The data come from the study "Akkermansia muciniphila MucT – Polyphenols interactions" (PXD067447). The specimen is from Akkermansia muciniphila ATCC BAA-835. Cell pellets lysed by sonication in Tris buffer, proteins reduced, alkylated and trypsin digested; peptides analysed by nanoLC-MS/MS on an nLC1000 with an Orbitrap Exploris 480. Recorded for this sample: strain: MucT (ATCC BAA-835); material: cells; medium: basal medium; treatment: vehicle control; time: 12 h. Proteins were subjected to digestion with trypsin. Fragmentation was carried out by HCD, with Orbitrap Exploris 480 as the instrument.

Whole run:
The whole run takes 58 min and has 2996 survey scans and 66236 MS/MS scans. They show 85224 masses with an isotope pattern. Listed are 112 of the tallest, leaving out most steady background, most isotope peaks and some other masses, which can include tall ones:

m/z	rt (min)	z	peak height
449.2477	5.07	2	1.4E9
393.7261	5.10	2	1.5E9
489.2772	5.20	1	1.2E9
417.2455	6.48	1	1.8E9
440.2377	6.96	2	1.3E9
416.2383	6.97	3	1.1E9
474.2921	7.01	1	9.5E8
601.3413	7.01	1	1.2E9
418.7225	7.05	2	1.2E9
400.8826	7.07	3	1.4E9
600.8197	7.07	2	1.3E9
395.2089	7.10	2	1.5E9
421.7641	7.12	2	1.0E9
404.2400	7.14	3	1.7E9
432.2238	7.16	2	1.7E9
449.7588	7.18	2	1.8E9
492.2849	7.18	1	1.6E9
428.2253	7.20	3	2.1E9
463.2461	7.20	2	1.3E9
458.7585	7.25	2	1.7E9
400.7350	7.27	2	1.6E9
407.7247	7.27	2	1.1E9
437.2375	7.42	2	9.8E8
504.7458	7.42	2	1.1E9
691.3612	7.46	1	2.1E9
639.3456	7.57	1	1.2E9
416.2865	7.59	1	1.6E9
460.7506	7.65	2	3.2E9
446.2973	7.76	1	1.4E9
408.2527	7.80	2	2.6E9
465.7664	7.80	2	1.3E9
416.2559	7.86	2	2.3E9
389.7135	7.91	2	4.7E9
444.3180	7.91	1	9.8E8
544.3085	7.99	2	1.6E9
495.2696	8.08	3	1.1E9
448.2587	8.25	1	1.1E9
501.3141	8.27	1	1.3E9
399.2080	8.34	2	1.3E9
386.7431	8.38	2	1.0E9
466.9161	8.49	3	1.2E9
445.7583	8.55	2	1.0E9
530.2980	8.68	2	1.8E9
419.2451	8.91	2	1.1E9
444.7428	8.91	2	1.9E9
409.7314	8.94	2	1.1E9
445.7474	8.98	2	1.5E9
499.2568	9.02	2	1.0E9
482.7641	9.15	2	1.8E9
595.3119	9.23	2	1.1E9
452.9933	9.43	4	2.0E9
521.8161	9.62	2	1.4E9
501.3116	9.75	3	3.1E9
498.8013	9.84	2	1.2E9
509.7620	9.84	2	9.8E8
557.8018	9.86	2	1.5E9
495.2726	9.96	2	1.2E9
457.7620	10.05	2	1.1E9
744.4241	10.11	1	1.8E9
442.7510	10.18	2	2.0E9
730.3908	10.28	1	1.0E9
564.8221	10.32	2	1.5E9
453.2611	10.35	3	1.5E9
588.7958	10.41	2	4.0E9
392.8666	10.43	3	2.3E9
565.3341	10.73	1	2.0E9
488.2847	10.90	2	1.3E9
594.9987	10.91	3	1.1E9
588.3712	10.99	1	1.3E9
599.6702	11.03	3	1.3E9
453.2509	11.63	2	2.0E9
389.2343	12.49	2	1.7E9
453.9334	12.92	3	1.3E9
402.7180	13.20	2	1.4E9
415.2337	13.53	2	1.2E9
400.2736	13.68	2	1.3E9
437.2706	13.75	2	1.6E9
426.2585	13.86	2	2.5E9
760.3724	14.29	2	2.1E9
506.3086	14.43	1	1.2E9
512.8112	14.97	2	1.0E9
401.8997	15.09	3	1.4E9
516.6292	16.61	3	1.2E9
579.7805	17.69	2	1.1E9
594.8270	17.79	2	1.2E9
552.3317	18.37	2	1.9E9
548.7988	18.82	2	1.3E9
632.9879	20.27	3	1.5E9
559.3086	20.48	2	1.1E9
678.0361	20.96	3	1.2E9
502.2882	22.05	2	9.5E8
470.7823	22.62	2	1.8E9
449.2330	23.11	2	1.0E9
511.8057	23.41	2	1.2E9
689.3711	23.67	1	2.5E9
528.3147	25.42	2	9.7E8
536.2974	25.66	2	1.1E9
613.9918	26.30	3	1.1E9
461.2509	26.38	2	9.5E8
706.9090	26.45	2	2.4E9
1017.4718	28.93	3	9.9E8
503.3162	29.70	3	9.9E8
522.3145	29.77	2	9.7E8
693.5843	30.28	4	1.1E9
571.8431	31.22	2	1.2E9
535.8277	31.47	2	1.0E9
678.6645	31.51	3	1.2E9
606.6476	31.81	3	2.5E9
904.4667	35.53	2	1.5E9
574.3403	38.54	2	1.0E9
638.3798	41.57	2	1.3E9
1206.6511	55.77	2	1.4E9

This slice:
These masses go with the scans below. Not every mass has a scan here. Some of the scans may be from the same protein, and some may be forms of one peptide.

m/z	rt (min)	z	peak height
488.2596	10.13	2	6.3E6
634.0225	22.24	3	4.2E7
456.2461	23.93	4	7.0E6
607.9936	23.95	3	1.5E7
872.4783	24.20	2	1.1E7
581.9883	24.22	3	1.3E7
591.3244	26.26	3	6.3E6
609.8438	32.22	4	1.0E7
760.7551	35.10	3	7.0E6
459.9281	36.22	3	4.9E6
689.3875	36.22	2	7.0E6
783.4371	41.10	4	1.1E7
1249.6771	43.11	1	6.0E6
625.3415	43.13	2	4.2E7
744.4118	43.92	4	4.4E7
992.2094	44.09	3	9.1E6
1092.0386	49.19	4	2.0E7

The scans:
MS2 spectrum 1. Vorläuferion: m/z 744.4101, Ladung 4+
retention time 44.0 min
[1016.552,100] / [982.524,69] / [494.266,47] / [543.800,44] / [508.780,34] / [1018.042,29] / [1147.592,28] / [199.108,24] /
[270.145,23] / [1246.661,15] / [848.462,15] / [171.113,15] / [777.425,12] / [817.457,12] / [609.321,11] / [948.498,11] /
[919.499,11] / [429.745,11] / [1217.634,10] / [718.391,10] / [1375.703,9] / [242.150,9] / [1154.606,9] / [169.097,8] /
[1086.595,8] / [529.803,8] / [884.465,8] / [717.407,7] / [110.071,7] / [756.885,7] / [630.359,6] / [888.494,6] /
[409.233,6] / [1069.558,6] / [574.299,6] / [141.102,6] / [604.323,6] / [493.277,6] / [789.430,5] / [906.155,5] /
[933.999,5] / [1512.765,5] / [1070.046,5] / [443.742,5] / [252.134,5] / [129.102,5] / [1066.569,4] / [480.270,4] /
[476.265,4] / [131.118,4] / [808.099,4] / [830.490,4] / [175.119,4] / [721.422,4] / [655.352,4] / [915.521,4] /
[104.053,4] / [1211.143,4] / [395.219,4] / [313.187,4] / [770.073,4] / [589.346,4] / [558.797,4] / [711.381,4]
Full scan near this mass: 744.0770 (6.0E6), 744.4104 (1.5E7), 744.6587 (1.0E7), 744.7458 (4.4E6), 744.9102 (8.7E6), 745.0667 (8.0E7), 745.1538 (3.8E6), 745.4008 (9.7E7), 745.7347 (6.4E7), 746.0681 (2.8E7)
Proposed sequence: IQQALLGLDSDESVKKNSFAILQGLMR, probability 0.90
Protein: Non-specific serine/threonine protein kinase (Amuc_1769, B2UMN1)
Labelled peaks:
[1016.552,100] <n/a> / [982.524,69] <n/a> / [494.266,47] <n/a> / [543.800,44] <n/a> / [508.780,34] <n/a> / [1018.042,29] <n/a> / [1147.592,28] <n/a> / [199.108,24] <n/a> /
[270.145,23] <n/a> / [1246.661,15] <n/a> / [848.462,15] <n/a> / [171.113,15] <n/a> / [777.425,12] <n/a> / [817.457,12] <n/a> / [609.321,11] <n/a> / [948.498,11] <n/a> /
[919.499,11] <n/a> / [429.745,11] <n/a> / [1217.634,10] <n/a> / [718.391,10] <n/a> / [1375.703,9] <n/a> / [242.150,9] <b2> / [1154.606,9] <b11> / [169.097,8] <n/a> /
[1086.595,8] <n/a> / [529.803,8] <n/a> / [884.465,8] <n/a> / [717.407,7] <y6> / [110.071,7] <n/a> / [756.885,7] <n/a> / [630.359,6] <n/a> / [888.494,6] <n/a> /
[409.233,6] <n/a> / [1069.558,6] <y19²⁺> / [574.299,6] <n/a> / [141.102,6] <n/a> / [604.323,6] <y5> / [493.277,6] <n/a> / [789.430,5] <n/a> / [906.155,5] <n/a> /
[933.999,5] <n/a> / [1512.765,5] <n/a> / [1070.046,5] <n/a> / [443.742,5] <n/a> / [252.134,5] <n/a> / [129.102,5] <n/a> / [1066.569,4] <n/a> / [480.270,4] <n/a> /
[476.265,4] <y4> / [131.118,4] <n/a> / [808.099,4] <n/a> / [830.490,4] <y7> / [175.119,4] <y1> / [721.422,4] <n/a> / [655.352,4] <n/a> / [915.521,4] <n/a> /
[104.053,4] <imm(M)> / [1211.143,4] <y22²⁺> / [395.219,4] <n/a> / [313.187,4] <n/a> / [770.073,4] <y21³⁺> / [589.346,4] <n/a> / [558.797,4] <n/a> / [711.381,4] <n/a>
Likely also present: TPAPVAALHEVMPAAFNELVR/3 at m/z 745.06, with 199.108 (b2); 270.145 (b3); 630.359 (y5); 721.422 (b8); 777.425 (y6); 848.462 (y7); 919.499 (y8); 1016.552 (y9); 1086.595 (b11); 1147.592 (y10); 1217.634 (b12); 1246.661 (y11); 1375.703 (y12); 1512.765 (y13)

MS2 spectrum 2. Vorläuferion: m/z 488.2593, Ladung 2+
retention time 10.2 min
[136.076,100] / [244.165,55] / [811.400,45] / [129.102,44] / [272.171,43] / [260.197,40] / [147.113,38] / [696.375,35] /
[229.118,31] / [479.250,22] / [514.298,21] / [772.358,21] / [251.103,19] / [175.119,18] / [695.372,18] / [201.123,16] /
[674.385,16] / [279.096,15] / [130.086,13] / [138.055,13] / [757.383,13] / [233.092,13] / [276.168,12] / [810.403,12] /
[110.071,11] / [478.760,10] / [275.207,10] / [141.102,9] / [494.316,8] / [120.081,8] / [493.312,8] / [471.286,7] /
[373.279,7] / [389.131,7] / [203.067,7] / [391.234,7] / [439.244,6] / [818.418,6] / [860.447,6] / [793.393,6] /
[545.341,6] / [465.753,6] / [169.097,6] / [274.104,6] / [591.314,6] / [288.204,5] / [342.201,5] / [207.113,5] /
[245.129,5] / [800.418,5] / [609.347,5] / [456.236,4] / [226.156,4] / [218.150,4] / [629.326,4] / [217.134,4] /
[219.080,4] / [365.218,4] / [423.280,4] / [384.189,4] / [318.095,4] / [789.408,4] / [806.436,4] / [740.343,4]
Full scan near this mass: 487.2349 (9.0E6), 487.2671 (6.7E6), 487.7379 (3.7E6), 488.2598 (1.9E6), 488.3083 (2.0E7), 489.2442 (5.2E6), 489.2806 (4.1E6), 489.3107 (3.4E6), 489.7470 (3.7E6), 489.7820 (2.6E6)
Proposed sequence: DSVEEKIR, probability 0.90
Protein: Non-specific serine/threonine protein kinase (Amuc_1769, B2UMN1)
Labelled peaks:
[136.076,100] <n/a> / [244.165,55] <n/a> / [811.400,45] <n/a> / [129.102,44] <n/a> / [272.171,43] <n/a> / [260.197,40] <n/a> / [147.113,38] <n/a> / [696.375,35] <n/a> /
[229.118,31] <n/a> / [479.250,22] <p-H2O²⁺> / [514.298,21] <n/a> / [772.358,21] <n/a> / [251.103,19] <n/a> / [175.119,18] <y1> / [695.372,18] <n/a> / [201.123,16] <n/a> /
[674.385,16] <y5> / [279.096,15] <n/a> / [130.086,13] <n/a> / [138.055,13] <n/a> / [757.383,13] <n/a> / [233.092,13] <n/a> / [276.168,12] <n/a> / [810.403,12] <n/a> /
[110.071,11] <n/a> / [478.760,10] <n/a> / [275.207,10] <n/a> / [141.102,9] <n/a> / [494.316,8] <n/a> / [120.081,8] <n/a> / [493.312,8] <n/a> / [471.286,7] <n/a> /
[373.279,7] <n/a> / [389.131,7] <n/a> / [203.067,7] <b2> / [391.234,7] <n/a> / [439.244,6] <n/a> / [818.418,6] <n/a> / [860.447,6] <n/a> / [793.393,6] <n/a> /
[545.341,6] <y4> / [465.753,6] <n/a> / [169.097,6] <n/a> / [274.104,6] <n/a> / [591.314,6] <n/a> / [288.204,5] <y2> / [342.201,5] <n/a> / [207.113,5] <n/a> /
[245.129,5] <n/a> / [800.418,5] <n/a> / [609.347,5] <n/a> / [456.236,4] <n/a> / [226.156,4] <n/a> / [218.150,4] <n/a> / [629.326,4] <n/a> / [217.134,4] <n/a> /
[219.080,4] <n/a> / [365.218,4] <n/a> / [423.280,4] <n/a> / [384.189,4] <n/a> / [318.095,4] <n/a> / [789.408,4] <n/a> / [806.436,4] <n/a> / [740.343,4] <n/a>

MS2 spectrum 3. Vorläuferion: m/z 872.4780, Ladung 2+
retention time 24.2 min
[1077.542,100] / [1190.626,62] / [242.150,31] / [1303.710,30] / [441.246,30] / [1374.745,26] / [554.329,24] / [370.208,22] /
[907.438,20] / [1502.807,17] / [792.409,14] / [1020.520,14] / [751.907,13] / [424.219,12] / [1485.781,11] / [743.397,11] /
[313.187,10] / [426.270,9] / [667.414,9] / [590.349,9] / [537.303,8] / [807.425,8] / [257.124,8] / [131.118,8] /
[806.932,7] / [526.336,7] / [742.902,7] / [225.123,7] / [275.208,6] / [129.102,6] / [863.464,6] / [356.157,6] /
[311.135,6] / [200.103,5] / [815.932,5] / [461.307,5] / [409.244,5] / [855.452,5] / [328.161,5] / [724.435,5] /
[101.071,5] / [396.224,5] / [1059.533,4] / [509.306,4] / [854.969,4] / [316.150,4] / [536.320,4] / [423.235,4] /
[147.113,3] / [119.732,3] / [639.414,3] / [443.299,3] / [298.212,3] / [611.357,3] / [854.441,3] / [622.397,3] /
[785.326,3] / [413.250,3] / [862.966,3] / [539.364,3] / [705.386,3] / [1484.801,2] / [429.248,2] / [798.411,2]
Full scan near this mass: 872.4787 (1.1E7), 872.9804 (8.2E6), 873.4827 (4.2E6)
Proposed sequence: IQQALLGLDSDESVKK, probability 0.99
Protein: Non-specific serine/threonine protein kinase (Amuc_1769, B2UMN1)
Labelled peaks:
[1077.542,100] <y10> / [1190.626,62] <y11> / [242.150,31] <b2> / [1303.710,30] <y12> / [441.246,30] <b4> / [1374.745,26] <y13> / [554.329,24] <b5> / [370.208,22] <b3> /
[907.438,20] <y8> / [1502.807,17] <y14> / [792.409,14] <y7> / [1020.520,14] <y9> / [751.907,13] <y14²⁺> / [424.219,12] <b4-NH3> / [1485.781,11] <y14-NH3> / [743.397,11] <y14-NH3²⁺> /
[313.187,10] <internal QAL> / [426.270,9] <internal QALL> / [667.414,9] <b6> / [590.349,9] <y5> / [537.303,8] <b5-NH3> / [807.425,8] <y15-NH3²⁺> / [257.124,8] <internal QQ> / [131.118,8] <n/a> /
[806.932,7] <y15-H2O²⁺> / [526.336,7] <a5> / [742.902,7] <y14-H2O²⁺> / [225.123,7] <b2-NH3> / [275.208,6] <y2> / [129.102,6] <y1-H2O> / [863.464,6] <n/a> / [356.157,6] <n/a> /
[311.135,6] <n/a> / [200.103,5] <internal QA> / [815.932,5] <y15²⁺> / [461.307,5] <y4> / [409.244,5] <n/a> / [855.452,5] <n/a> / [328.161,5] <internal QQA> / [724.435,5] <b7> /
[101.071,5] <imm(Q)> / [396.224,5] <n/a> / [1059.533,4] <y10-H2O> / [509.306,4] <n/a> / [854.969,4] <n/a> / [316.150,4] <internal LDS> / [536.320,4] <b5-H2O> / [423.235,4] <b4-H2O> /
[147.113,3] <y1> / [119.732,3] <n/a> / [639.414,3] <a6> / [443.299,3] <y4-H2O> / [298.212,3] <internal ALL> / [611.357,3] <n/a> / [854.441,3] <n/a> / [622.397,3] <n/a> /
[785.326,3] <n/a> / [413.250,3] <a4> / [862.966,3] <n/a> / [539.364,3] <n/a> / [705.386,3] <n/a> / [1484.801,2] <y14-H2O> / [429.248,2] <n/a> / [798.411,2] <n/a>

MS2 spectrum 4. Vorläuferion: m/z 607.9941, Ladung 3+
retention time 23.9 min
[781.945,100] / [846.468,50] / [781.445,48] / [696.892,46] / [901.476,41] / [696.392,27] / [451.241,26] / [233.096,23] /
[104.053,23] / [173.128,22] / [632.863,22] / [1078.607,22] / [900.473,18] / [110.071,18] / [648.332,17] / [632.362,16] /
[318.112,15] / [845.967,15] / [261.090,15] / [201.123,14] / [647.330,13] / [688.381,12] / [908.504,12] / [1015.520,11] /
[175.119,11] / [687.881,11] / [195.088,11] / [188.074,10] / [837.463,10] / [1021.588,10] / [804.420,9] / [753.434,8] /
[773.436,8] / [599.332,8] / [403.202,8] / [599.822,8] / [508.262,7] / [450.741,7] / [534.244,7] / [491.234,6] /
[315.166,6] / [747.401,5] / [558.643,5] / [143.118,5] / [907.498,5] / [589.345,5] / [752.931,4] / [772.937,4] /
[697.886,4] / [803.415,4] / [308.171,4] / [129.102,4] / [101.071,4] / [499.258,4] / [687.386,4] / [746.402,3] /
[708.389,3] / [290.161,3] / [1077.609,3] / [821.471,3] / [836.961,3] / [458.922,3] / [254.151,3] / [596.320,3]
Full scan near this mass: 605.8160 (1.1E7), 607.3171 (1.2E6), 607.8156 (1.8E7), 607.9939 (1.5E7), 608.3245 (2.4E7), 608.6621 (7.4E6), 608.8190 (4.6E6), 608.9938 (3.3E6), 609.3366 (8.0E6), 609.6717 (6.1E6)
Proposed sequence: MEGIQSQLYKAELRR, probability 0.90
Protein: Non-specific serine/threonine protein kinase (Amuc_1769, B2UMN1)
Labelled peaks:
[781.945,100] <n/a> / [846.468,50] <n/a> / [781.445,48] <y13²⁺> / [696.892,46] <y11²⁺ isotope> / [901.476,41] <n/a> / [696.392,27] <y11²⁺> / [451.241,26] <n/a> / [233.096,23] <a2> /
[104.053,23] <imm(M)> / [173.128,22] <n/a> / [632.863,22] <y10²⁺ isotope> / [1078.607,22] <n/a> / [900.473,18] <n/a> / [110.071,18] <n/a> / [648.332,17] <n/a> / [632.362,16] <y10²⁺> /
[318.112,15] <b3> / [845.967,15] <y14²⁺> / [261.090,15] <b2> / [201.123,14] <n/a> / [647.330,13] <n/a> / [688.381,12] <y11-NH3²⁺ isotope> / [908.504,12] <n/a> / [1015.520,11] <n/a> /
[175.119,11] <y1> / [687.881,11] <y11-NH3²⁺> / [195.088,11] <n/a> / [188.074,10] <n/a> / [837.463,10] <n/a> / [1021.588,10] <n/a> / [804.420,9] <n/a> / [753.434,8] <n/a> /
[773.436,8] <n/a> / [599.332,8] <n/a> / [403.202,8] <n/a> / [599.822,8] <n/a> / [508.262,7] <n/a> / [450.741,7] <n/a> / [534.244,7] <n/a> / [491.234,6] <n/a> /
[315.166,6] <n/a> / [747.401,5] <n/a> / [558.643,5] <n/a> / [143.118,5] <n/a> / [907.498,5] <n/a> / [589.345,5] <n/a> / [752.931,4] <y12²⁺> / [772.937,4] <y13-NH3²⁺> /
[697.886,4] <n/a> / [803.415,4] <n/a> / [308.171,4] <n/a> / [129.102,4] <n/a> / [101.071,4] <imm(Q)> / [499.258,4] <n/a> / [687.386,4] <y11-H2O²⁺> / [746.402,3] <n/a> /
[708.389,3] <n/a> / [290.161,3] <n/a> / [1077.609,3] <n/a> / [821.471,3] <n/a> / [836.961,3] <y14-H2O²⁺> / [458.922,3] <n/a> / [254.151,3] <n/a> / [596.320,3] <n/a>
Likely also present: SINPGVIMNNR/2 at m/z 607.82, with 201.123 (b2); 315.166 (b3); 403.202 (y3); 534.244 (y4); 647.330 (y5); 746.402 (y6); 803.415 (y7); 900.473 (y8)

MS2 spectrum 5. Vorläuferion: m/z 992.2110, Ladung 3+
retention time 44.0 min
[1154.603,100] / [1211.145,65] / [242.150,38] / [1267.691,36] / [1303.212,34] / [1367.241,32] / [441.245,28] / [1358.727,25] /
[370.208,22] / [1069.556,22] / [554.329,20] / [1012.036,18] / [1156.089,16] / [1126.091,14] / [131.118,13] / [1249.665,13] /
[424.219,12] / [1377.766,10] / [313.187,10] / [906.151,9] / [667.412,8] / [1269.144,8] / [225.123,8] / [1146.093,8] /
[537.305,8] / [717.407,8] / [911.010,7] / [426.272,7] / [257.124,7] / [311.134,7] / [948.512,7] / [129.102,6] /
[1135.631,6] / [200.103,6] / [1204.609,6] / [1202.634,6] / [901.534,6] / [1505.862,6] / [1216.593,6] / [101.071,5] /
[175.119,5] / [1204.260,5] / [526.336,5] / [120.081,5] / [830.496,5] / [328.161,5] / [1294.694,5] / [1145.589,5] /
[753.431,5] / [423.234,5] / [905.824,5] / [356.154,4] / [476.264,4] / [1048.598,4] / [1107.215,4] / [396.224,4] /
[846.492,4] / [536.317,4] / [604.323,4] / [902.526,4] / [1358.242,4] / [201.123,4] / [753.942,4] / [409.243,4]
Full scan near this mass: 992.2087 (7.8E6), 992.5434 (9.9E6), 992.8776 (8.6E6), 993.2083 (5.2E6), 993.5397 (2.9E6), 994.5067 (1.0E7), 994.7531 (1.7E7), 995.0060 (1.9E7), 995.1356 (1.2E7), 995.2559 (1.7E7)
Same neutral mass as scan 1, in a different charge state and at about the same time. Shared peaks include scan 1's b11, y1, y4, y5, y6, y7, y19²⁺ and y22²⁺.
Proposed sequence: IQQALLGLDSDESVKKNSFAILQGLMR, probability 0.99
Protein: Non-specific serine/threonine protein kinase (Amuc_1769, B2UMN1)
Labelled peaks:
[1154.603,100] <b11> / [1211.145,65] <y22²⁺> / [242.150,38] <b2> / [1267.691,36] <y23²⁺> / [1303.212,34] <y24²⁺> / [1367.241,32] <y25²⁺> / [441.245,28] <b4> / [1358.727,25] <y25-NH3²⁺> /
[370.208,22] <b3> / [1069.556,22] <y19²⁺> / [554.329,20] <b5> / [1012.036,18] <y18²⁺> / [1156.089,16] <n/a> / [1126.091,14] <y20²⁺> / [131.118,13] <n/a> / [1249.665,13] <y11> /
[424.219,12] <b4-NH3> / [1377.766,10] <y12> / [313.187,10] <internal QAL> / [906.151,9] <n/a> / [667.412,8] <b6> / [1269.144,8] <n/a> / [225.123,8] <b2-NH3> / [1146.093,8] <y21-NH3²⁺> /
[537.305,8] <b5-NH3> / [717.407,8] <y6> / [911.010,7] <y16²⁺> / [426.272,7] <internal QALL> / [257.124,7] <internal QQ> / [311.134,7] <n/a> / [948.512,7] <n/a> / [129.102,6] <n/a> /
[1135.631,6] <y10> / [200.103,6] <internal QA> / [1204.609,6] <n/a> / [1202.634,6] <y22-NH3²⁺> / [901.534,6] <y8> / [1505.862,6] <y13> / [1216.593,6] <n/a> / [101.071,5] <imm(Q)> /
[175.119,5] <y1> / [1204.260,5] <n/a> / [526.336,5] <a5> / [120.081,5] <imm(F)> / [830.496,5] <y7> / [328.161,5] <internal QQA> / [1294.694,5] <y24-NH3²⁺> / [1145.589,5] <y21-H2O²⁺> /
[753.431,5] <y13²⁺> / [423.234,5] <b4-H2O> / [905.824,5] <n/a> / [356.154,4] <n/a> / [476.264,4] <y4> / [1048.598,4] <y9> / [1107.215,4] <n/a> / [396.224,4] <n/a> /
[846.492,4] <y15²⁺> / [536.317,4] <b5-H2O> / [604.323,4] <y5> / [902.526,4] <n/a> / [1358.242,4] <n/a> / [201.123,4] <n/a> / [753.942,4] <n/a> / [409.243,4] <n/a>

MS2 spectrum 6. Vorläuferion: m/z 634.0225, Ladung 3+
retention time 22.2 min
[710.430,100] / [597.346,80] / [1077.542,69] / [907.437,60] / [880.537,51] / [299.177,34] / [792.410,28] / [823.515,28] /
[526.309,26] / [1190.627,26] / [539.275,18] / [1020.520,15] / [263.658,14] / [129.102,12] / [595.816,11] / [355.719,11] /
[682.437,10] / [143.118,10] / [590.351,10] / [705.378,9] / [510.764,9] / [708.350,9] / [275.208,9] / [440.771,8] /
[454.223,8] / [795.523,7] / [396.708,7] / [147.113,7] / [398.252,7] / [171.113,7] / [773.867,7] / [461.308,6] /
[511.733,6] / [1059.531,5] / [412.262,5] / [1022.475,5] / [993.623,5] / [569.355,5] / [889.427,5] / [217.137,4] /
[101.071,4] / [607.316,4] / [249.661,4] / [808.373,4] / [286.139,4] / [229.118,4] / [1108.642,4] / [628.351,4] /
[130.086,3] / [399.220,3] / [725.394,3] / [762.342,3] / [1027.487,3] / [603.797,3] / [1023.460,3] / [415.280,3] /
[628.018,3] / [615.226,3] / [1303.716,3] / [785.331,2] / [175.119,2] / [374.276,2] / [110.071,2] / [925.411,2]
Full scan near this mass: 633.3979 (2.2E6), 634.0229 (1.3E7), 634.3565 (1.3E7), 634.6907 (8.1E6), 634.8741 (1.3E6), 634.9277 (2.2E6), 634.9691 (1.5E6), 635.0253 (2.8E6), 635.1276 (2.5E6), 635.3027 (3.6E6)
Compared with scan 3, this peptide measures about 156.10 Da heavier. Recurring here: that scan's y4, y5, y7, y8, y9, y10, y11 and y12. Shifted by that mass: scan 3's b2 to 398.252 (b3 here), b3 to 526.309 (b4 here), b4 to 597.346 (b5 here), b5 to 710.430 (b6 here), b6 to 823.515 (b7 here).
Proposed sequence: RIQQALLGLDSDESVKK, probability 0.99
Protein: Non-specific serine/threonine protein kinase (Amuc_1769, B2UMN1)
Labelled peaks:
[710.430,100] <b6> / [597.346,80] <b5> / [1077.542,69] <y10> / [907.437,60] <y8> / [880.537,51] <b8> / [299.177,34] <b5²⁺> / [792.410,28] <y7> / [823.515,28] <b7> /
[526.309,26] <b4> / [1190.627,26] <y11> / [539.275,18] <y10²⁺> / [1020.520,15] <y9> / [263.658,14] <b4²⁺> / [129.102,12] <y1-H2O> / [595.816,11] <y11²⁺> / [355.719,11] <b6²⁺> /
[682.437,10] <a6> / [143.118,10] <internal LG-CO> / [590.351,10] <y5> / [705.378,9] <y6> / [510.764,9] <y9²⁺> / [708.350,9] <n/a> / [275.208,9] <y2> / [440.771,8] <b8²⁺> /
[454.223,8] <y8²⁺> / [795.523,7] <a7> / [396.708,7] <y7²⁺> / [147.113,7] <y1> / [398.252,7] <b3> / [171.113,7] <internal LG> / [773.867,7] <n/a> / [461.308,6] <y4> /
[511.733,6] <n/a> / [1059.531,5] <y10-H2O> / [412.262,5] <b7²⁺> / [1022.475,5] <n/a> / [993.623,5] <b9> / [569.355,5] <a5> / [889.427,5] <y8-H2O> / [217.137,4] <n/a> /
[101.071,4] <imm(Q)> / [607.316,4] <n/a> / [249.661,4] <n/a> / [808.373,4] <n/a> / [286.139,4] <internal GLD> / [229.118,4] <internal LD> / [1108.642,4] <b10> / [628.351,4] <p-NH3³⁺> /
[130.086,3] <y1-NH3> / [399.220,3] <internal LGLD> / [725.394,3] <n/a> / [762.342,3] <n/a> / [1027.487,3] <n/a> / [603.797,3] <n/a> / [1023.460,3] <n/a> / [415.280,3] <n/a> /
[628.018,3] <p-H2O³⁺> / [615.226,3] <n/a> / [1303.716,3] <y12> / [785.331,2] <n/a> / [175.119,2] <n/a> / [374.276,2] <y3> / [110.071,2] <n/a> / [925.411,2] <n/a>

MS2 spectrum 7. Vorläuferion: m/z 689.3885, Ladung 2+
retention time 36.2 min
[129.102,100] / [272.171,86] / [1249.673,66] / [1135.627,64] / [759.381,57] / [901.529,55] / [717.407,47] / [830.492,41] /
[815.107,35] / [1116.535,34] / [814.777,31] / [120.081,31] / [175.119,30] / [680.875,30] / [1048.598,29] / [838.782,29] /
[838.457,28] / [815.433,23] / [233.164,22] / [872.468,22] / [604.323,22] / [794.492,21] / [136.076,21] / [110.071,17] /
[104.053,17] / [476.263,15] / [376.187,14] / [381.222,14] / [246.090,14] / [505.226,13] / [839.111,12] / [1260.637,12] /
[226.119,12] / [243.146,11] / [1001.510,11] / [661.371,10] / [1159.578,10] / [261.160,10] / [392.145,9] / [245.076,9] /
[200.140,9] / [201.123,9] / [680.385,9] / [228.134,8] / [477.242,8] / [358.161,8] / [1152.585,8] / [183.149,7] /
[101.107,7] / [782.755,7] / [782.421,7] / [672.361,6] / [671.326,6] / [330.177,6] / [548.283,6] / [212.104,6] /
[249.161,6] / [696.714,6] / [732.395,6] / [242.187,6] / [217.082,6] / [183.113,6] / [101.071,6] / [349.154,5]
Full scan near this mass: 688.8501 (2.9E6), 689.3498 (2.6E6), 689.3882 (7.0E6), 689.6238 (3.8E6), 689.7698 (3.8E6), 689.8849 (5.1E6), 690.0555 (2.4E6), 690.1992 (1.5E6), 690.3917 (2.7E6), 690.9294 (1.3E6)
Against scan 5, this peptide measures about 1596.85 Da lighter. Recurring here: that scan's y4, y5, y6, y7, y8, y9, y10 and y11.
Proposed sequence: KNSFAILQGLMR, probability 0.99
Protein: Non-specific serine/threonine protein kinase (Amuc_1769, B2UMN1)
Labelled peaks:
[129.102,100] <n/a> / [272.171,86] <n/a> / [1249.673,66] <y11> / [1135.627,64] <y10> / [759.381,57] <n/a> / [901.529,55] <y8> / [717.407,47] <y6> / [830.492,41] <y7> /
[815.107,35] <n/a> / [1116.535,34] <n/a> / [814.777,31] <n/a> / [120.081,31] <imm(F)> / [175.119,30] <y1> / [680.875,30] <p-NH3²⁺> / [1048.598,29] <y9> / [838.782,29] <n/a> /
[838.457,28] <n/a> / [815.433,23] <n/a> / [233.164,22] <n/a> / [872.468,22] <n/a> / [604.323,22] <y5> / [794.492,21] <n/a> / [136.076,21] <n/a> / [110.071,17] <n/a> /
[104.053,17] <imm(M)> / [476.263,15] <y4> / [376.187,14] <n/a> / [381.222,14] <n/a> / [246.090,14] <n/a> / [505.226,13] <n/a> / [839.111,12] <n/a> / [1260.637,12] <n/a> /
[226.119,12] <b2-NH3> / [243.146,11] <b2> / [1001.510,11] <n/a> / [661.371,10] <b6> / [1159.578,10] <n/a> / [261.160,10] <n/a> / [392.145,9] <n/a> / [245.076,9] <n/a> /
[200.140,9] <n/a> / [201.123,9] <n/a> / [680.385,9] <p-H2O²⁺> / [228.134,8] <n/a> / [477.242,8] <b4> / [358.161,8] <n/a> / [1152.585,8] <n/a> / [183.149,7] <n/a> /
[101.107,7] <a1> / [782.755,7] <n/a> / [782.421,7] <n/a> / [672.361,6] <n/a> / [671.326,6] <n/a> / [330.177,6] <b3> / [548.283,6] <b5> / [212.104,6] <n/a> /
[249.161,6] <n/a> / [696.714,6] <n/a> / [732.395,6] <n/a> / [242.187,6] <n/a> / [217.082,6] <n/a> / [183.113,6] <n/a> / [101.071,6] <imm(Q)> / [349.154,5] <internal NSF>
Likely also present: LFDEIAPLCAER/2 at m/z 688.85, with 261.160 (b2); 376.187 (b3); 505.226 (b4); 759.381 (y7); 872.468 (y8); 1001.510 (y9); 1116.535 (y10)

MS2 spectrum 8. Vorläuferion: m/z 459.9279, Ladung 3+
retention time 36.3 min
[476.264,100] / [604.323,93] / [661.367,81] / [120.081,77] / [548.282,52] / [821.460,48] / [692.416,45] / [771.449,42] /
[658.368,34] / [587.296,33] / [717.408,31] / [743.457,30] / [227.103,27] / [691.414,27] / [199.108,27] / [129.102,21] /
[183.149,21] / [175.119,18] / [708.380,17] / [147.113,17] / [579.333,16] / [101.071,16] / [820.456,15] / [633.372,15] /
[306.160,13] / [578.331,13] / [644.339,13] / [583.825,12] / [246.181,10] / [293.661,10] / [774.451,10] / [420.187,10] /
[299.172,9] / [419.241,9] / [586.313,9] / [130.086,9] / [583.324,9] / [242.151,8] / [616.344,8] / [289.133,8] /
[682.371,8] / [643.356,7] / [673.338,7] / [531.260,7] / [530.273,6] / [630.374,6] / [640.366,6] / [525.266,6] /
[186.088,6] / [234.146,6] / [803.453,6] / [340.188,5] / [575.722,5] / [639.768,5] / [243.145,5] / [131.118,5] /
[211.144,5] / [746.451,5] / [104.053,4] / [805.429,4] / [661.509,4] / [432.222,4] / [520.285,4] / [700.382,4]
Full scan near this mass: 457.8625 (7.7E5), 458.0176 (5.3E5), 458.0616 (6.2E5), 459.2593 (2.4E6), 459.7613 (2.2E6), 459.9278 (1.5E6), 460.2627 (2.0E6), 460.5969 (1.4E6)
The same neutral mass as scan 7, in a different charge state and at about the same time. Recurring here: that scan's b2, b5, b6, y1, y4, y5 and y6.
Proposed sequence: KNSFAILQGLMR, probability 0.99
Protein: Non-specific serine/threonine protein kinase (Amuc_1769, B2UMN1)
Labelled peaks:
[476.264,100] <y4> / [604.323,93] <y5> / [661.367,81] <b6> / [120.081,77] <imm(F)> / [548.282,52] <b5> / [821.460,48] <n/a> / [692.416,45] <n/a> / [771.449,42] <n/a> /
[658.368,34] <n/a> / [587.296,33] <y5-NH3> / [717.408,31] <y6> / [743.457,30] <n/a> / [227.103,27] <n/a> / [691.414,27] <n/a> / [199.108,27] <n/a> / [129.102,21] <n/a> /
[183.149,21] <n/a> / [175.119,18] <y1> / [708.380,17] <n/a> / [147.113,17] <n/a> / [579.333,16] <n/a> / [101.071,16] <imm(Q)> / [820.456,15] <n/a> / [633.372,15] <a6> /
[306.160,13] <y2> / [578.331,13] <n/a> / [644.339,13] <b6-NH3> / [583.825,12] <n/a> / [246.181,10] <n/a> / [293.661,10] <n/a> / [774.451,10] <b7> / [420.187,10] <internal NSFA> /
[299.172,9] <internal LQG> / [419.241,9] <y3> / [586.313,9] <n/a> / [130.086,9] <n/a> / [583.324,9] <n/a> / [242.151,8] <internal LQ> / [616.344,8] <n/a> / [289.133,8] <y2-NH3> /
[682.371,8] <n/a> / [643.356,7] <b6-H2O> / [673.338,7] <n/a> / [531.260,7] <b5-NH3> / [530.273,6] <b5-H2O> / [630.374,6] <n/a> / [640.366,6] <n/a> / [525.266,6] <n/a> /
[186.088,6] <internal QG> / [234.146,6] <n/a> / [803.453,6] <n/a> / [340.188,5] <n/a> / [575.722,5] <n/a> / [639.768,5] <n/a> / [243.145,5] <b2> / [131.118,5] <n/a> /
[211.144,5] <n/a> / [746.451,5] <a7> / [104.053,4] <imm(M)> / [805.429,4] <n/a> / [661.509,4] <n/a> / [432.222,4] <n/a> / [520.285,4] <a5> / [700.382,4] <y6-NH3>

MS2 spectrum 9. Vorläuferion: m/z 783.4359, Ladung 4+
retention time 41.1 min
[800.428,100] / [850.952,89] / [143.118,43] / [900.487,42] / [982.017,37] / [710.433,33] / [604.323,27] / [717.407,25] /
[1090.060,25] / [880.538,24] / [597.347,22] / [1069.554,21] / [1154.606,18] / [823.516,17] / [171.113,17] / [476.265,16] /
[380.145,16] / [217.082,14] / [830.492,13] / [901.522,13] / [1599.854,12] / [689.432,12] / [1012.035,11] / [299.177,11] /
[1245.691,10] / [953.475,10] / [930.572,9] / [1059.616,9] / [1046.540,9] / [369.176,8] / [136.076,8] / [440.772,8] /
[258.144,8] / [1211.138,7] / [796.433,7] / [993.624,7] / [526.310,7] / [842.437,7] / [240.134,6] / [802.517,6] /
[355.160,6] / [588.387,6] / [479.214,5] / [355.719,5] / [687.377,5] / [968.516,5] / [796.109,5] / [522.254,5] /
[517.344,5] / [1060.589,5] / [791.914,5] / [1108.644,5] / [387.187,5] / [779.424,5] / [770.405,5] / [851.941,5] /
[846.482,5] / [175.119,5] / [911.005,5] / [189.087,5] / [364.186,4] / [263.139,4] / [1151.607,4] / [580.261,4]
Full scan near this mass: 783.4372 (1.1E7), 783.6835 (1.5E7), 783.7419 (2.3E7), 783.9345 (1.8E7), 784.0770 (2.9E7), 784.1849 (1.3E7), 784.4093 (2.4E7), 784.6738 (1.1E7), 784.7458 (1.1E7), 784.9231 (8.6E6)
Against scan 1, this peptide measures about 156.10 Da heavier. The peaks in common include scan 1's y1, y4, y5, y6, y7, y19²⁺ and y22²⁺.
Proposed sequence: RIQQALLGLDSDESVKKNSFAILQGLMR, probability 0.99
Protein: Non-specific serine/threonine protein kinase (Amuc_1769, B2UMN1)
Labelled peaks:
[800.428,100] <n/a> / [850.952,89] <n/a> / [143.118,43] <n/a> / [900.487,42] <n/a> / [982.017,37] <n/a> / [710.433,33] <b6> / [604.323,27] <y5> / [717.407,25] <y6> /
[1090.060,25] <n/a> / [880.538,24] <b8> / [597.347,22] <b5> / [1069.554,21] <y19²⁺> / [1154.606,18] <y21²⁺> / [823.516,17] <b7> / [171.113,17] <n/a> / [476.265,16] <y4> /
[380.145,16] <n/a> / [217.082,14] <n/a> / [830.492,13] <y7> / [901.522,13] <y8> / [1599.854,12] <n/a> / [689.432,12] <n/a> / [1012.035,11] <y18²⁺> / [299.177,11] <b5²⁺> /
[1245.691,10] <n/a> / [953.475,10] <n/a> / [930.572,9] <n/a> / [1059.616,9] <n/a> / [1046.540,9] <n/a> / [369.176,8] <n/a> / [136.076,8] <n/a> / [440.772,8] <b8²⁺> /
[258.144,8] <n/a> / [1211.138,7] <y22²⁺> / [796.433,7] <n/a> / [993.624,7] <b9> / [526.310,7] <b4> / [842.437,7] <n/a> / [240.134,6] <n/a> / [802.517,6] <n/a> /
[355.160,6] <n/a> / [588.387,6] <n/a> / [479.214,5] <n/a> / [355.719,5] <b6²⁺> / [687.377,5] <n/a> / [968.516,5] <y17²⁺> / [796.109,5] <n/a> / [522.254,5] <n/a> /
[517.344,5] <n/a> / [1060.589,5] <n/a> / [791.914,5] <n/a> / [1108.644,5] <b10> / [387.187,5] <n/a> / [779.424,5] <n/a> / [770.405,5] <n/a> / [851.941,5] <n/a> /
[846.482,5] <y15²⁺> / [175.119,5] <y1> / [911.005,5] <y16²⁺> / [189.087,5] <n/a> / [364.186,4] <n/a> / [263.139,4] <n/a> / [1151.607,4] <n/a> / [580.261,4] <n/a>
Likely also present: GISEYVTPEQWEQLTATLRK/3 at m/z 783.74, with 171.113 (b2); 258.144 (b3); 387.187 (b4); 517.344 (y4); 689.432 (y6); 802.517 (y7); 930.572 (y8); 1059.616 (y9); 1245.691 (y10); 1599.854 (y13)

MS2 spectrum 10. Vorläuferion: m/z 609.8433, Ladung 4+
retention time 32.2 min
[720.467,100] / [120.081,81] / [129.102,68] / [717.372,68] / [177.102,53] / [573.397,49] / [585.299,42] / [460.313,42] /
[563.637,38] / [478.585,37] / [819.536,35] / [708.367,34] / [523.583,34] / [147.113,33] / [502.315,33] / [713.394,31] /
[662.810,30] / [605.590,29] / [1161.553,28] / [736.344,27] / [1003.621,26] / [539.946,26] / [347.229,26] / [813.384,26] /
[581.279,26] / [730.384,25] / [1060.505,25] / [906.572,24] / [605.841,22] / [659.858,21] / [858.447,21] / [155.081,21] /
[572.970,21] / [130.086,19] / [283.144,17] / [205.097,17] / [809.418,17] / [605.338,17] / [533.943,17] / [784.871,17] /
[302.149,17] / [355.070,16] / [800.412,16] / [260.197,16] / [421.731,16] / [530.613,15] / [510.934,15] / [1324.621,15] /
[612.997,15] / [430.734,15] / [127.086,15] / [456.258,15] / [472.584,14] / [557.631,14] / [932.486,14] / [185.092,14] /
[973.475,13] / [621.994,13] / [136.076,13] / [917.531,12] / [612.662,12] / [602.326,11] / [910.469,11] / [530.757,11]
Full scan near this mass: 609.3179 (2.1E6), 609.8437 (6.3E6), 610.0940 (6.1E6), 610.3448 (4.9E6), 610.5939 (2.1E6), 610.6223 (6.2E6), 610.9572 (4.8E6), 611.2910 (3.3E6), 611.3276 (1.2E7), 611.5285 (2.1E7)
Proposed sequence: RGEIEKFQTTKDPSVFLLSLK, probability 0.99
Protein: Non-specific serine/threonine protein kinase (Amuc_1769, B2UMN1)
Labelled peaks:
[720.467,100] <y6> / [120.081,81] <imm(F)> / [129.102,68] <y1-H2O> / [717.372,68] <b12²⁺> / [177.102,53] <n/a> / [573.397,49] <y5> / [585.299,42] <b5> / [460.313,42] <y4> /
[563.637,38] <n/a> / [478.585,37] <b12³⁺> / [819.536,35] <y7> / [708.367,34] <b12-H2O²⁺> / [523.583,34] <n/a> / [147.113,33] <y1> / [502.315,33] <y9²⁺> / [713.394,31] <b6> /
[662.810,30] <n/a> / [605.590,29] <p-NH3⁴⁺> / [1161.553,28] <n/a> / [736.344,27] <n/a> / [1003.621,26] <y9> / [539.946,26] <b14³⁺> / [347.229,26] <y3> / [813.384,26] <n/a> /
[581.279,26] <n/a> / [730.384,25] <n/a> / [1060.505,25] <n/a> / [906.572,24] <y8> / [605.841,22] <p-NH3⁴⁺ isotope> / [659.858,21] <b11²⁺> / [858.447,21] <n/a> / [155.081,21] <n/a> /
[572.970,21] <b15³⁺> / [130.086,19] <y1-NH3> / [283.144,17] <n/a> / [205.097,17] <n/a> / [809.418,17] <b14²⁺> / [605.338,17] <p-H2O⁴⁺> / [533.943,17] <n/a> / [784.871,17] <n/a> /
[302.149,17] <n/a> / [355.070,16] <n/a> / [800.412,16] <b14-H2O²⁺> / [260.197,16] <y2> / [421.731,16] <b7-H2O²⁺> / [530.613,15] <n/a> / [510.934,15] <b13³⁺> / [1324.621,15] <n/a> /
[612.997,15] <n/a> / [430.734,15] <b7²⁺> / [127.086,15] <n/a> / [456.258,15] <b4> / [472.584,14] <n/a> / [557.631,14] <n/a> / [932.486,14] <b16²⁺> / [185.092,14] <internal PS> /
[973.475,13] <n/a> / [621.994,13] <b16³⁺> / [136.076,13] <n/a> / [917.531,12] <y16-H2O²⁺> / [612.662,12] <n/a> / [602.326,11] <n/a> / [910.469,11] <n/a> / [530.757,11] <n/a>
Likely also present: GFGPFYTSDGAGEHFLK/3 at m/z 610.62, with 205.097 (b2); 730.384 (y6); 858.447 (y8); 973.475 (y9); 1060.505 (y10); 1161.553 (y11); 1324.621 (y12)

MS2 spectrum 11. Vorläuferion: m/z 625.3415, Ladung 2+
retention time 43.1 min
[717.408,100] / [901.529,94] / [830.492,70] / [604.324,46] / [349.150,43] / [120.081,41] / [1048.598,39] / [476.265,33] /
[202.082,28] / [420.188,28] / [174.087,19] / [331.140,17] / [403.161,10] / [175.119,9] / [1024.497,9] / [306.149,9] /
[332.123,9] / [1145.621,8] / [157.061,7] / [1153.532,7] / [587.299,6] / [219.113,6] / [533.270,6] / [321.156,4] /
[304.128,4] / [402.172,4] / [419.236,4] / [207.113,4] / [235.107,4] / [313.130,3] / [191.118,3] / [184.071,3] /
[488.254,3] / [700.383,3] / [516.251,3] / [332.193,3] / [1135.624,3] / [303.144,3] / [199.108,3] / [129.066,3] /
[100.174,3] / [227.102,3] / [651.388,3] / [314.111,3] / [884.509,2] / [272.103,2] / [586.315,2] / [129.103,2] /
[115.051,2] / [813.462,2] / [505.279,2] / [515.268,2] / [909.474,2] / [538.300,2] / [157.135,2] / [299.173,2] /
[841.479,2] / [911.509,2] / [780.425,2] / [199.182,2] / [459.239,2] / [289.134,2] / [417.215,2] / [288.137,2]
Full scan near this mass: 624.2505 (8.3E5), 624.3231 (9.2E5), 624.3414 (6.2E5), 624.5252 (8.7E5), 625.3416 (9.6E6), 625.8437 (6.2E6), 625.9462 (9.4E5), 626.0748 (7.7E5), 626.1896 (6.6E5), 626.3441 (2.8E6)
Against scan 8, this peptide measures about 128.09 Da lighter. The peaks in common include scan 8's y1, y4, y5 and y6. Shifted by that mass: scan 8's b5 to 420.188 (b4 here), b6 to 533.270 (b5 here).
Proposed sequence: NSFAILQGLMR, probability 0.99
Protein: Non-specific serine/threonine protein kinase (Amuc_1769, B2UMN1)
Labelled peaks:
[717.408,100] <y6> / [901.529,94] <y8> / [830.492,70] <y7> / [604.324,46] <y5> / [349.150,43] <b3> / [120.081,41] <imm(F)> / [1048.598,39] <y9> / [476.265,33] <y4> /
[202.082,28] <b2> / [420.188,28] <b4> / [174.087,19] <a2> / [331.140,17] <b3-H2O> / [403.161,10] <b4-NH3> / [175.119,9] <y1> / [1024.497,9] <n/a> / [306.149,9] <n/a> /
[332.123,9] <b3-NH3> / [1145.621,8] <n/a> / [157.061,7] <n/a> / [1153.532,7] <n/a> / [587.299,6] <y5-NH3> / [219.113,6] <internal FA> / [533.270,6] <b5> / [321.156,4] <a3> /
[304.128,4] <n/a> / [402.172,4] <n/a> / [419.236,4] <n/a> / [207.113,4] <internal SF-CO> / [235.107,4] <internal SF> / [313.130,3] <n/a> / [191.118,3] <internal FA-CO> / [184.071,3] <b2-H2O> /
[488.254,3] <n/a> / [700.383,3] <y6-NH3> / [516.251,3] <b5-NH3> / [332.193,3] <n/a> / [1135.624,3] <y10> / [303.144,3] <n/a> / [199.108,3] <n/a> / [129.066,3] <n/a> /
[100.174,3] <n/a> / [227.102,3] <n/a> / [651.388,3] <n/a> / [314.111,3] <n/a> / [884.509,2] <y8-NH3> / [272.103,2] <n/a> / [586.315,2] <n/a> / [129.103,2] <n/a> /
[115.051,2] <n/a> / [813.462,2] <y7-NH3> / [505.279,2] <a5> / [515.268,2] <n/a> / [909.474,2] <n/a> / [538.300,2] <n/a> / [157.135,2] <n/a> / [299.173,2] <internal LQG> /
[841.479,2] <n/a> / [911.509,2] <n/a> / [780.425,2] <n/a> / [199.182,2] <n/a> / [459.239,2] <y4-NH3> / [289.134,2] <y2-NH3> / [417.215,2] <n/a> / [288.137,2] <n/a>

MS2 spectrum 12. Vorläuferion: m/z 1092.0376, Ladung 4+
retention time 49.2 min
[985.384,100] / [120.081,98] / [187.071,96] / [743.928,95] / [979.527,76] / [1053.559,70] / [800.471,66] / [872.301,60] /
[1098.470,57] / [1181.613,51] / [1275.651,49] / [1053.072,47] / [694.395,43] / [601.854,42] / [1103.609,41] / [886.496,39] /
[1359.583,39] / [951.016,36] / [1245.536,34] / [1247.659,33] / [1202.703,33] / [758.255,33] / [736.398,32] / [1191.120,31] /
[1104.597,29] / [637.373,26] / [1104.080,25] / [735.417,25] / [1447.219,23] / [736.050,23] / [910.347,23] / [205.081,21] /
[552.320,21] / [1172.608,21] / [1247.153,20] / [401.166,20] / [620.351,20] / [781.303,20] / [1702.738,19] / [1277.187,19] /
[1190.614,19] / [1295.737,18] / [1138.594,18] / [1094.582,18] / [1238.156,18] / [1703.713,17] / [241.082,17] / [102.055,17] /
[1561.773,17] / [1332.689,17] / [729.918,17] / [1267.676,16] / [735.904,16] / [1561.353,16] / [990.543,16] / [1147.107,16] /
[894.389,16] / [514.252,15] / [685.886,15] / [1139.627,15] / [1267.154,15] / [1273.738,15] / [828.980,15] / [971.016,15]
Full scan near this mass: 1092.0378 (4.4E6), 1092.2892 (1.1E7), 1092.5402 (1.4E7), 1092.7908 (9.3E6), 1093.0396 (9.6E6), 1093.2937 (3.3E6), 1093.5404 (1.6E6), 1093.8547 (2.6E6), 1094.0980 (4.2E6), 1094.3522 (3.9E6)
Proposed sequence: ILQHQKNQLVANVLGDEGFTSSLGIDDLNFILNHGDDEEG, probability 0.99
Protein: Non-specific serine/threonine protein kinase (Amuc_1769, B2UMN1)
Labelled peaks:
[985.384,100] <y9> / [120.081,98] <imm(F)> / [187.071,96] <y2-H2O> / [743.928,95] <b13²⁺> / [979.527,76] <b18²⁺> / [1053.559,70] <n/a> / [800.471,66] <b14²⁺> / [872.301,60] <y8> /
[1098.470,57] <y10> / [1181.613,51] <b22-H2O²⁺> / [1275.651,49] <n/a> / [1053.072,47] <b19²⁺> / [694.395,43] <b12²⁺> / [601.854,42] <b10²⁺> / [1103.609,41] <n/a> / [886.496,39] <b16²⁺> /
[1359.583,39] <y12> / [951.016,36] <b17²⁺> / [1245.536,34] <y11> / [1247.659,33] <b23²⁺ isotope> / [1202.703,33] <b10> / [758.255,33] <y7> / [736.398,32] <n/a> / [1191.120,31] <b22²⁺ isotope> /
[1104.597,29] <n/a> / [637.373,26] <b11²⁺> / [1104.080,25] <n/a> / [735.417,25] <b13-NH3²⁺> / [1447.219,23] <n/a> / [736.050,23] <b20³⁺> / [910.347,23] <n/a> / [205.081,21] <y2> /
[552.320,21] <b9²⁺> / [1172.608,21] <n/a> / [1247.153,20] <b23²⁺> / [401.166,20] <internal GIDD> / [620.351,20] <b5> / [781.303,20] <n/a> / [1702.738,19] <n/a> / [1277.187,19] <n/a> /
[1190.614,19] <b22²⁺> / [1295.737,18] <n/a> / [1138.594,18] <b21-NH3²⁺> / [1094.582,18] <b20-H2O²⁺> / [1238.156,18] <b23-H2O²⁺> / [1703.713,17] <n/a> / [241.082,17] <n/a> / [102.055,17] <imm(E)> /
[1561.773,17] <n/a> / [1332.689,17] <n/a> / [729.918,17] <n/a> / [1267.676,16] <n/a> / [735.904,16] <n/a> / [1561.353,16] <n/a> / [990.543,16] <b8> / [1147.107,16] <b21²⁺> /
[894.389,16] <n/a> / [514.252,15] <n/a> / [685.886,15] <b12-NH3²⁺> / [1139.627,15] <n/a> / [1267.154,15] <b24-NH3²⁺> / [1273.738,15] <b11> / [828.980,15] <b15²⁺> / [971.016,15] <b18-NH3²⁺>

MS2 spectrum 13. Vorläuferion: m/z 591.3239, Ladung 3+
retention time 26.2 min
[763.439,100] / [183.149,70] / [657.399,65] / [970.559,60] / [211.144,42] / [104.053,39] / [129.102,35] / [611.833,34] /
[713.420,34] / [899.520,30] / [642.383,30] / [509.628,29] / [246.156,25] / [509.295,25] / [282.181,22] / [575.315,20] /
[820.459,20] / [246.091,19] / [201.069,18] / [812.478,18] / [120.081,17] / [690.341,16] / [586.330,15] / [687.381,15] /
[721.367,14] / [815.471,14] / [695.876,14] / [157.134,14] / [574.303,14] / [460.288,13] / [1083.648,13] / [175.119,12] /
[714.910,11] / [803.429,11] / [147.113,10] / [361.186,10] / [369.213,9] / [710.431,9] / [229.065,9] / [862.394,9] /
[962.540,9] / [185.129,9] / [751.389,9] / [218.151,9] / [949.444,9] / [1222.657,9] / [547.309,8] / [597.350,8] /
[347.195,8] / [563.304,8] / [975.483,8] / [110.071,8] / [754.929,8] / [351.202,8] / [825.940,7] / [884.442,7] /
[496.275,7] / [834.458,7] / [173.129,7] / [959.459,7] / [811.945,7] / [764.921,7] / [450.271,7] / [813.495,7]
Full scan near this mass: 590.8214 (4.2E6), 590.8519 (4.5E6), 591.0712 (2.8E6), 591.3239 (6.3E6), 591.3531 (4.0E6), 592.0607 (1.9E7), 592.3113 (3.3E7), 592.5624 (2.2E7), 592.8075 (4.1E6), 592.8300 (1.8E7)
Proposed sequence: MNPDKRIIIDDLTAR picked at isotope +1, probability 0.90
Labelled peaks:
[763.439,100] <y13²⁺> / [183.149,70] <n/a> / [657.399,65] <y11²⁺> / [970.559,60] <n/a> / [211.144,42] <n/a> / [104.053,39] <imm(M)> / [129.102,35] <n/a> / [611.833,34] <n/a> /
[713.420,34] <n/a> / [899.520,30] <n/a> / [642.383,30] <n/a> / [509.628,29] <y13³⁺ isotope> / [246.156,25] <y2> / [509.295,25] <y13³⁺> / [282.181,22] <n/a> / [575.315,20] <y5> /
[820.459,20] <y14²⁺> / [246.091,19] <b2> / [201.069,18] <n/a> / [812.478,18] <n/a> / [120.081,17] <n/a> / [690.341,16] <y6> / [586.330,15] <n/a> / [687.381,15] <n/a> /
[721.367,14] <n/a> / [815.471,14] <n/a> / [695.876,14] <n/a> / [157.134,14] <n/a> / [574.303,14] <n/a> / [460.288,13] <y4> / [1083.648,13] <n/a> / [175.119,12] <y1> /
[714.910,11] <y12²⁺> / [803.429,11] <y7> / [147.113,10] <n/a> / [361.186,10] <n/a> / [369.213,9] <n/a> / [710.431,9] <n/a> / [229.065,9] <b2-NH3> / [862.394,9] <n/a> /
[962.540,9] <n/a> / [185.129,9] <n/a> / [751.389,9] <n/a> / [218.151,9] <n/a> / [949.444,9] <n/a> / [1222.657,9] <n/a> / [547.309,8] <y14³⁺> / [597.350,8] <n/a> /
[347.195,8] <n/a> / [563.304,8] <n/a> / [975.483,8] <n/a> / [110.071,8] <n/a> / [754.929,8] <y13-NH3²⁺> / [351.202,8] <n/a> / [825.940,7] <n/a> / [884.442,7] <n/a> /
[496.275,7] <n/a> / [834.458,7] <n/a> / [173.129,7] <n/a> / [959.459,7] <n/a> / [811.945,7] <y14-NH3²⁺> / [764.921,7] <n/a> / [450.271,7] <n/a> / [813.495,7] <n/a>
Likely also present: IAGEVKDFDPAPYFKTPKDAR/4 at m/z 592.06, with 185.129 (b2); 586.330 (y5); 687.381 (y6); 815.471 (y7); 962.540 (y8); 975.483 (b9); 1222.657 (y10)

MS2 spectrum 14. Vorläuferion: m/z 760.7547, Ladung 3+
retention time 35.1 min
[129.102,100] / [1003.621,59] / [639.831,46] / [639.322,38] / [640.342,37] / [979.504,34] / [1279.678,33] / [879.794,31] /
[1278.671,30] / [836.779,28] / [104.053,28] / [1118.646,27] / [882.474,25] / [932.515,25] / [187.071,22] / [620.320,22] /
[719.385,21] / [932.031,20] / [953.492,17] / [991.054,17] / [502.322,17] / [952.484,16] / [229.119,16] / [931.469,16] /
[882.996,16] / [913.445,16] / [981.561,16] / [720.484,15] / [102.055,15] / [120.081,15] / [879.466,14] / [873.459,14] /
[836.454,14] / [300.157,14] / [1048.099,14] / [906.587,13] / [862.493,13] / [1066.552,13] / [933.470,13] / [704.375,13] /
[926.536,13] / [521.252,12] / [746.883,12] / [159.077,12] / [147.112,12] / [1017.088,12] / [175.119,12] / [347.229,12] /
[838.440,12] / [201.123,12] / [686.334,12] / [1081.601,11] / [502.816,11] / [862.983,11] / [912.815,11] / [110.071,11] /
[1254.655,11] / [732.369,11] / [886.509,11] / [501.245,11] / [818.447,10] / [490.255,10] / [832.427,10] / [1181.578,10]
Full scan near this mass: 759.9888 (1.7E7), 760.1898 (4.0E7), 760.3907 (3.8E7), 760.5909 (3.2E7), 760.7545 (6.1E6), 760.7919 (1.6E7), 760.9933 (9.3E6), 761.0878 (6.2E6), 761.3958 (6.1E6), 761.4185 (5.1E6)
Against scan 10, the neutral mass is about 156.10 Da lighter. Recurring here: that scan's y1, y3, y9 and y9²⁺. Moved by the same mass, divided by the ion's charge: that scan's b4 to 300.157 (b3 here), b12²⁺ to 639.322 (b11²⁺ here).
Proposed sequence: GEIEKFQTTKDPSVFLLSLK, probability 0.99
Protein: Non-specific serine/threonine protein kinase (Amuc_1769, B2UMN1)
Labelled peaks:
[129.102,100] <y1-H2O> / [1003.621,59] <y9> / [639.831,46] <n/a> / [639.322,38] <b11²⁺> / [640.342,37] <n/a> / [979.504,34] <n/a> / [1279.678,33] <n/a> / [879.794,31] <n/a> /
[1278.671,30] <n/a> / [836.779,28] <n/a> / [104.053,28] <n/a> / [1118.646,27] <y10> / [882.474,25] <n/a> / [932.515,25] <n/a> / [187.071,22] <b2> / [620.320,22] <n/a> /
[719.385,21] <n/a> / [932.031,20] <n/a> / [953.492,17] <n/a> / [991.054,17] <y17²⁺> / [502.322,17] <y9²⁺> / [952.484,16] <n/a> / [229.119,16] <n/a> / [931.469,16] <n/a> /
[882.996,16] <n/a> / [913.445,16] <n/a> / [981.561,16] <n/a> / [720.484,15] <n/a> / [102.055,15] <imm(E)> / [120.081,15] <imm(F)> / [879.466,14] <n/a> / [873.459,14] <n/a> /
[836.454,14] <n/a> / [300.157,14] <b3> / [1048.099,14] <n/a> / [906.587,13] <n/a> / [862.493,13] <y15²⁺> / [1066.552,13] <n/a> / [933.470,13] <b8> / [704.375,13] <b6> /
[926.536,13] <y16²⁺> / [521.252,12] <n/a> / [746.883,12] <n/a> / [159.077,12] <a2> / [147.112,12] <y1> / [1017.088,12] <n/a> / [175.119,12] <n/a> / [347.229,12] <y3> /
[838.440,12] <n/a> / [201.123,12] <n/a> / [686.334,12] <n/a> / [1081.601,11] <n/a> / [502.816,11] <n/a> / [862.983,11] <n/a> / [912.815,11] <n/a> / [110.071,11] <n/a> /
[1254.655,11] <n/a> / [732.369,11] <n/a> / [886.509,11] <n/a> / [501.245,11] <n/a> / [818.447,10] <n/a> / [490.255,10] <n/a> / [832.427,10] <b7> / [1181.578,10] <n/a>

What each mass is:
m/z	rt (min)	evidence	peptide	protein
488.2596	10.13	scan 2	DSVEEKIR	Non-specific serine/threonine protein kinase (B2UMN1)
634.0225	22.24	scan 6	RIQQALLGLDSDESVKK	Non-specific serine/threonine protein kinase (B2UMN1)
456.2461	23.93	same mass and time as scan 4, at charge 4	MEGIQSQLYKAELRR	Non-specific serine/threonine protein kinase (B2UMN1)
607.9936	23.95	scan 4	MEGIQSQLYKAELRR	Non-specific serine/threonine protein kinase (B2UMN1)
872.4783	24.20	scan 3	IQQALLGLDSDESVKK	Non-specific serine/threonine protein kinase (B2UMN1)
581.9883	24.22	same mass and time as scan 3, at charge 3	IQQALLGLDSDESVKK	Non-specific serine/threonine protein kinase (B2UMN1)
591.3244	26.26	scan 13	MNPDKRIIIDDLTAR picked at isotope +1	-
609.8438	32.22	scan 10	RGEIEKFQTTKDPSVFLLSLK	Non-specific serine/threonine protein kinase (B2UMN1)
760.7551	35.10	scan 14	GEIEKFQTTKDPSVFLLSLK	Non-specific serine/threonine protein kinase (B2UMN1)
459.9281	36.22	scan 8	KNSFAILQGLMR	Non-specific serine/threonine protein kinase (B2UMN1)
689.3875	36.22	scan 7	KNSFAILQGLMR	Non-specific serine/threonine protein kinase (B2UMN1)
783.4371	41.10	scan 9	RIQQALLGLDSDESVKKNSFAILQGLMR	Non-specific serine/threonine protein kinase (B2UMN1)
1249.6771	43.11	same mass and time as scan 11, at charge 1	NSFAILQGLMR	Non-specific serine/threonine protein kinase (B2UMN1)
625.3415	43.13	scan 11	NSFAILQGLMR	Non-specific serine/threonine protein kinase (B2UMN1)
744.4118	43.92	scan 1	IQQALLGLDSDESVKKNSFAILQGLMR	Non-specific serine/threonine protein kinase (B2UMN1)
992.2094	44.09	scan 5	IQQALLGLDSDESVKKNSFAILQGLMR	Non-specific serine/threonine protein kinase (B2UMN1)
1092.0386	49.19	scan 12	ILQHQKNQLVANVLGDEGFTSSLGIDDLNFILNHGDDEEG	Non-specific serine/threonine protein kinase (B2UMN1)

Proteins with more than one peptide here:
- Scans 1, 2, 3, 4, 5, 6, 7, 8, 9, 10, 11, 12 and 14: 11 peptides of Non-specific serine/threonine protein kinase (Amuc_1769, B2UMN1). These scans cover residues 937-978, 1053-1073 and 1124-1171 of its 1171 residues.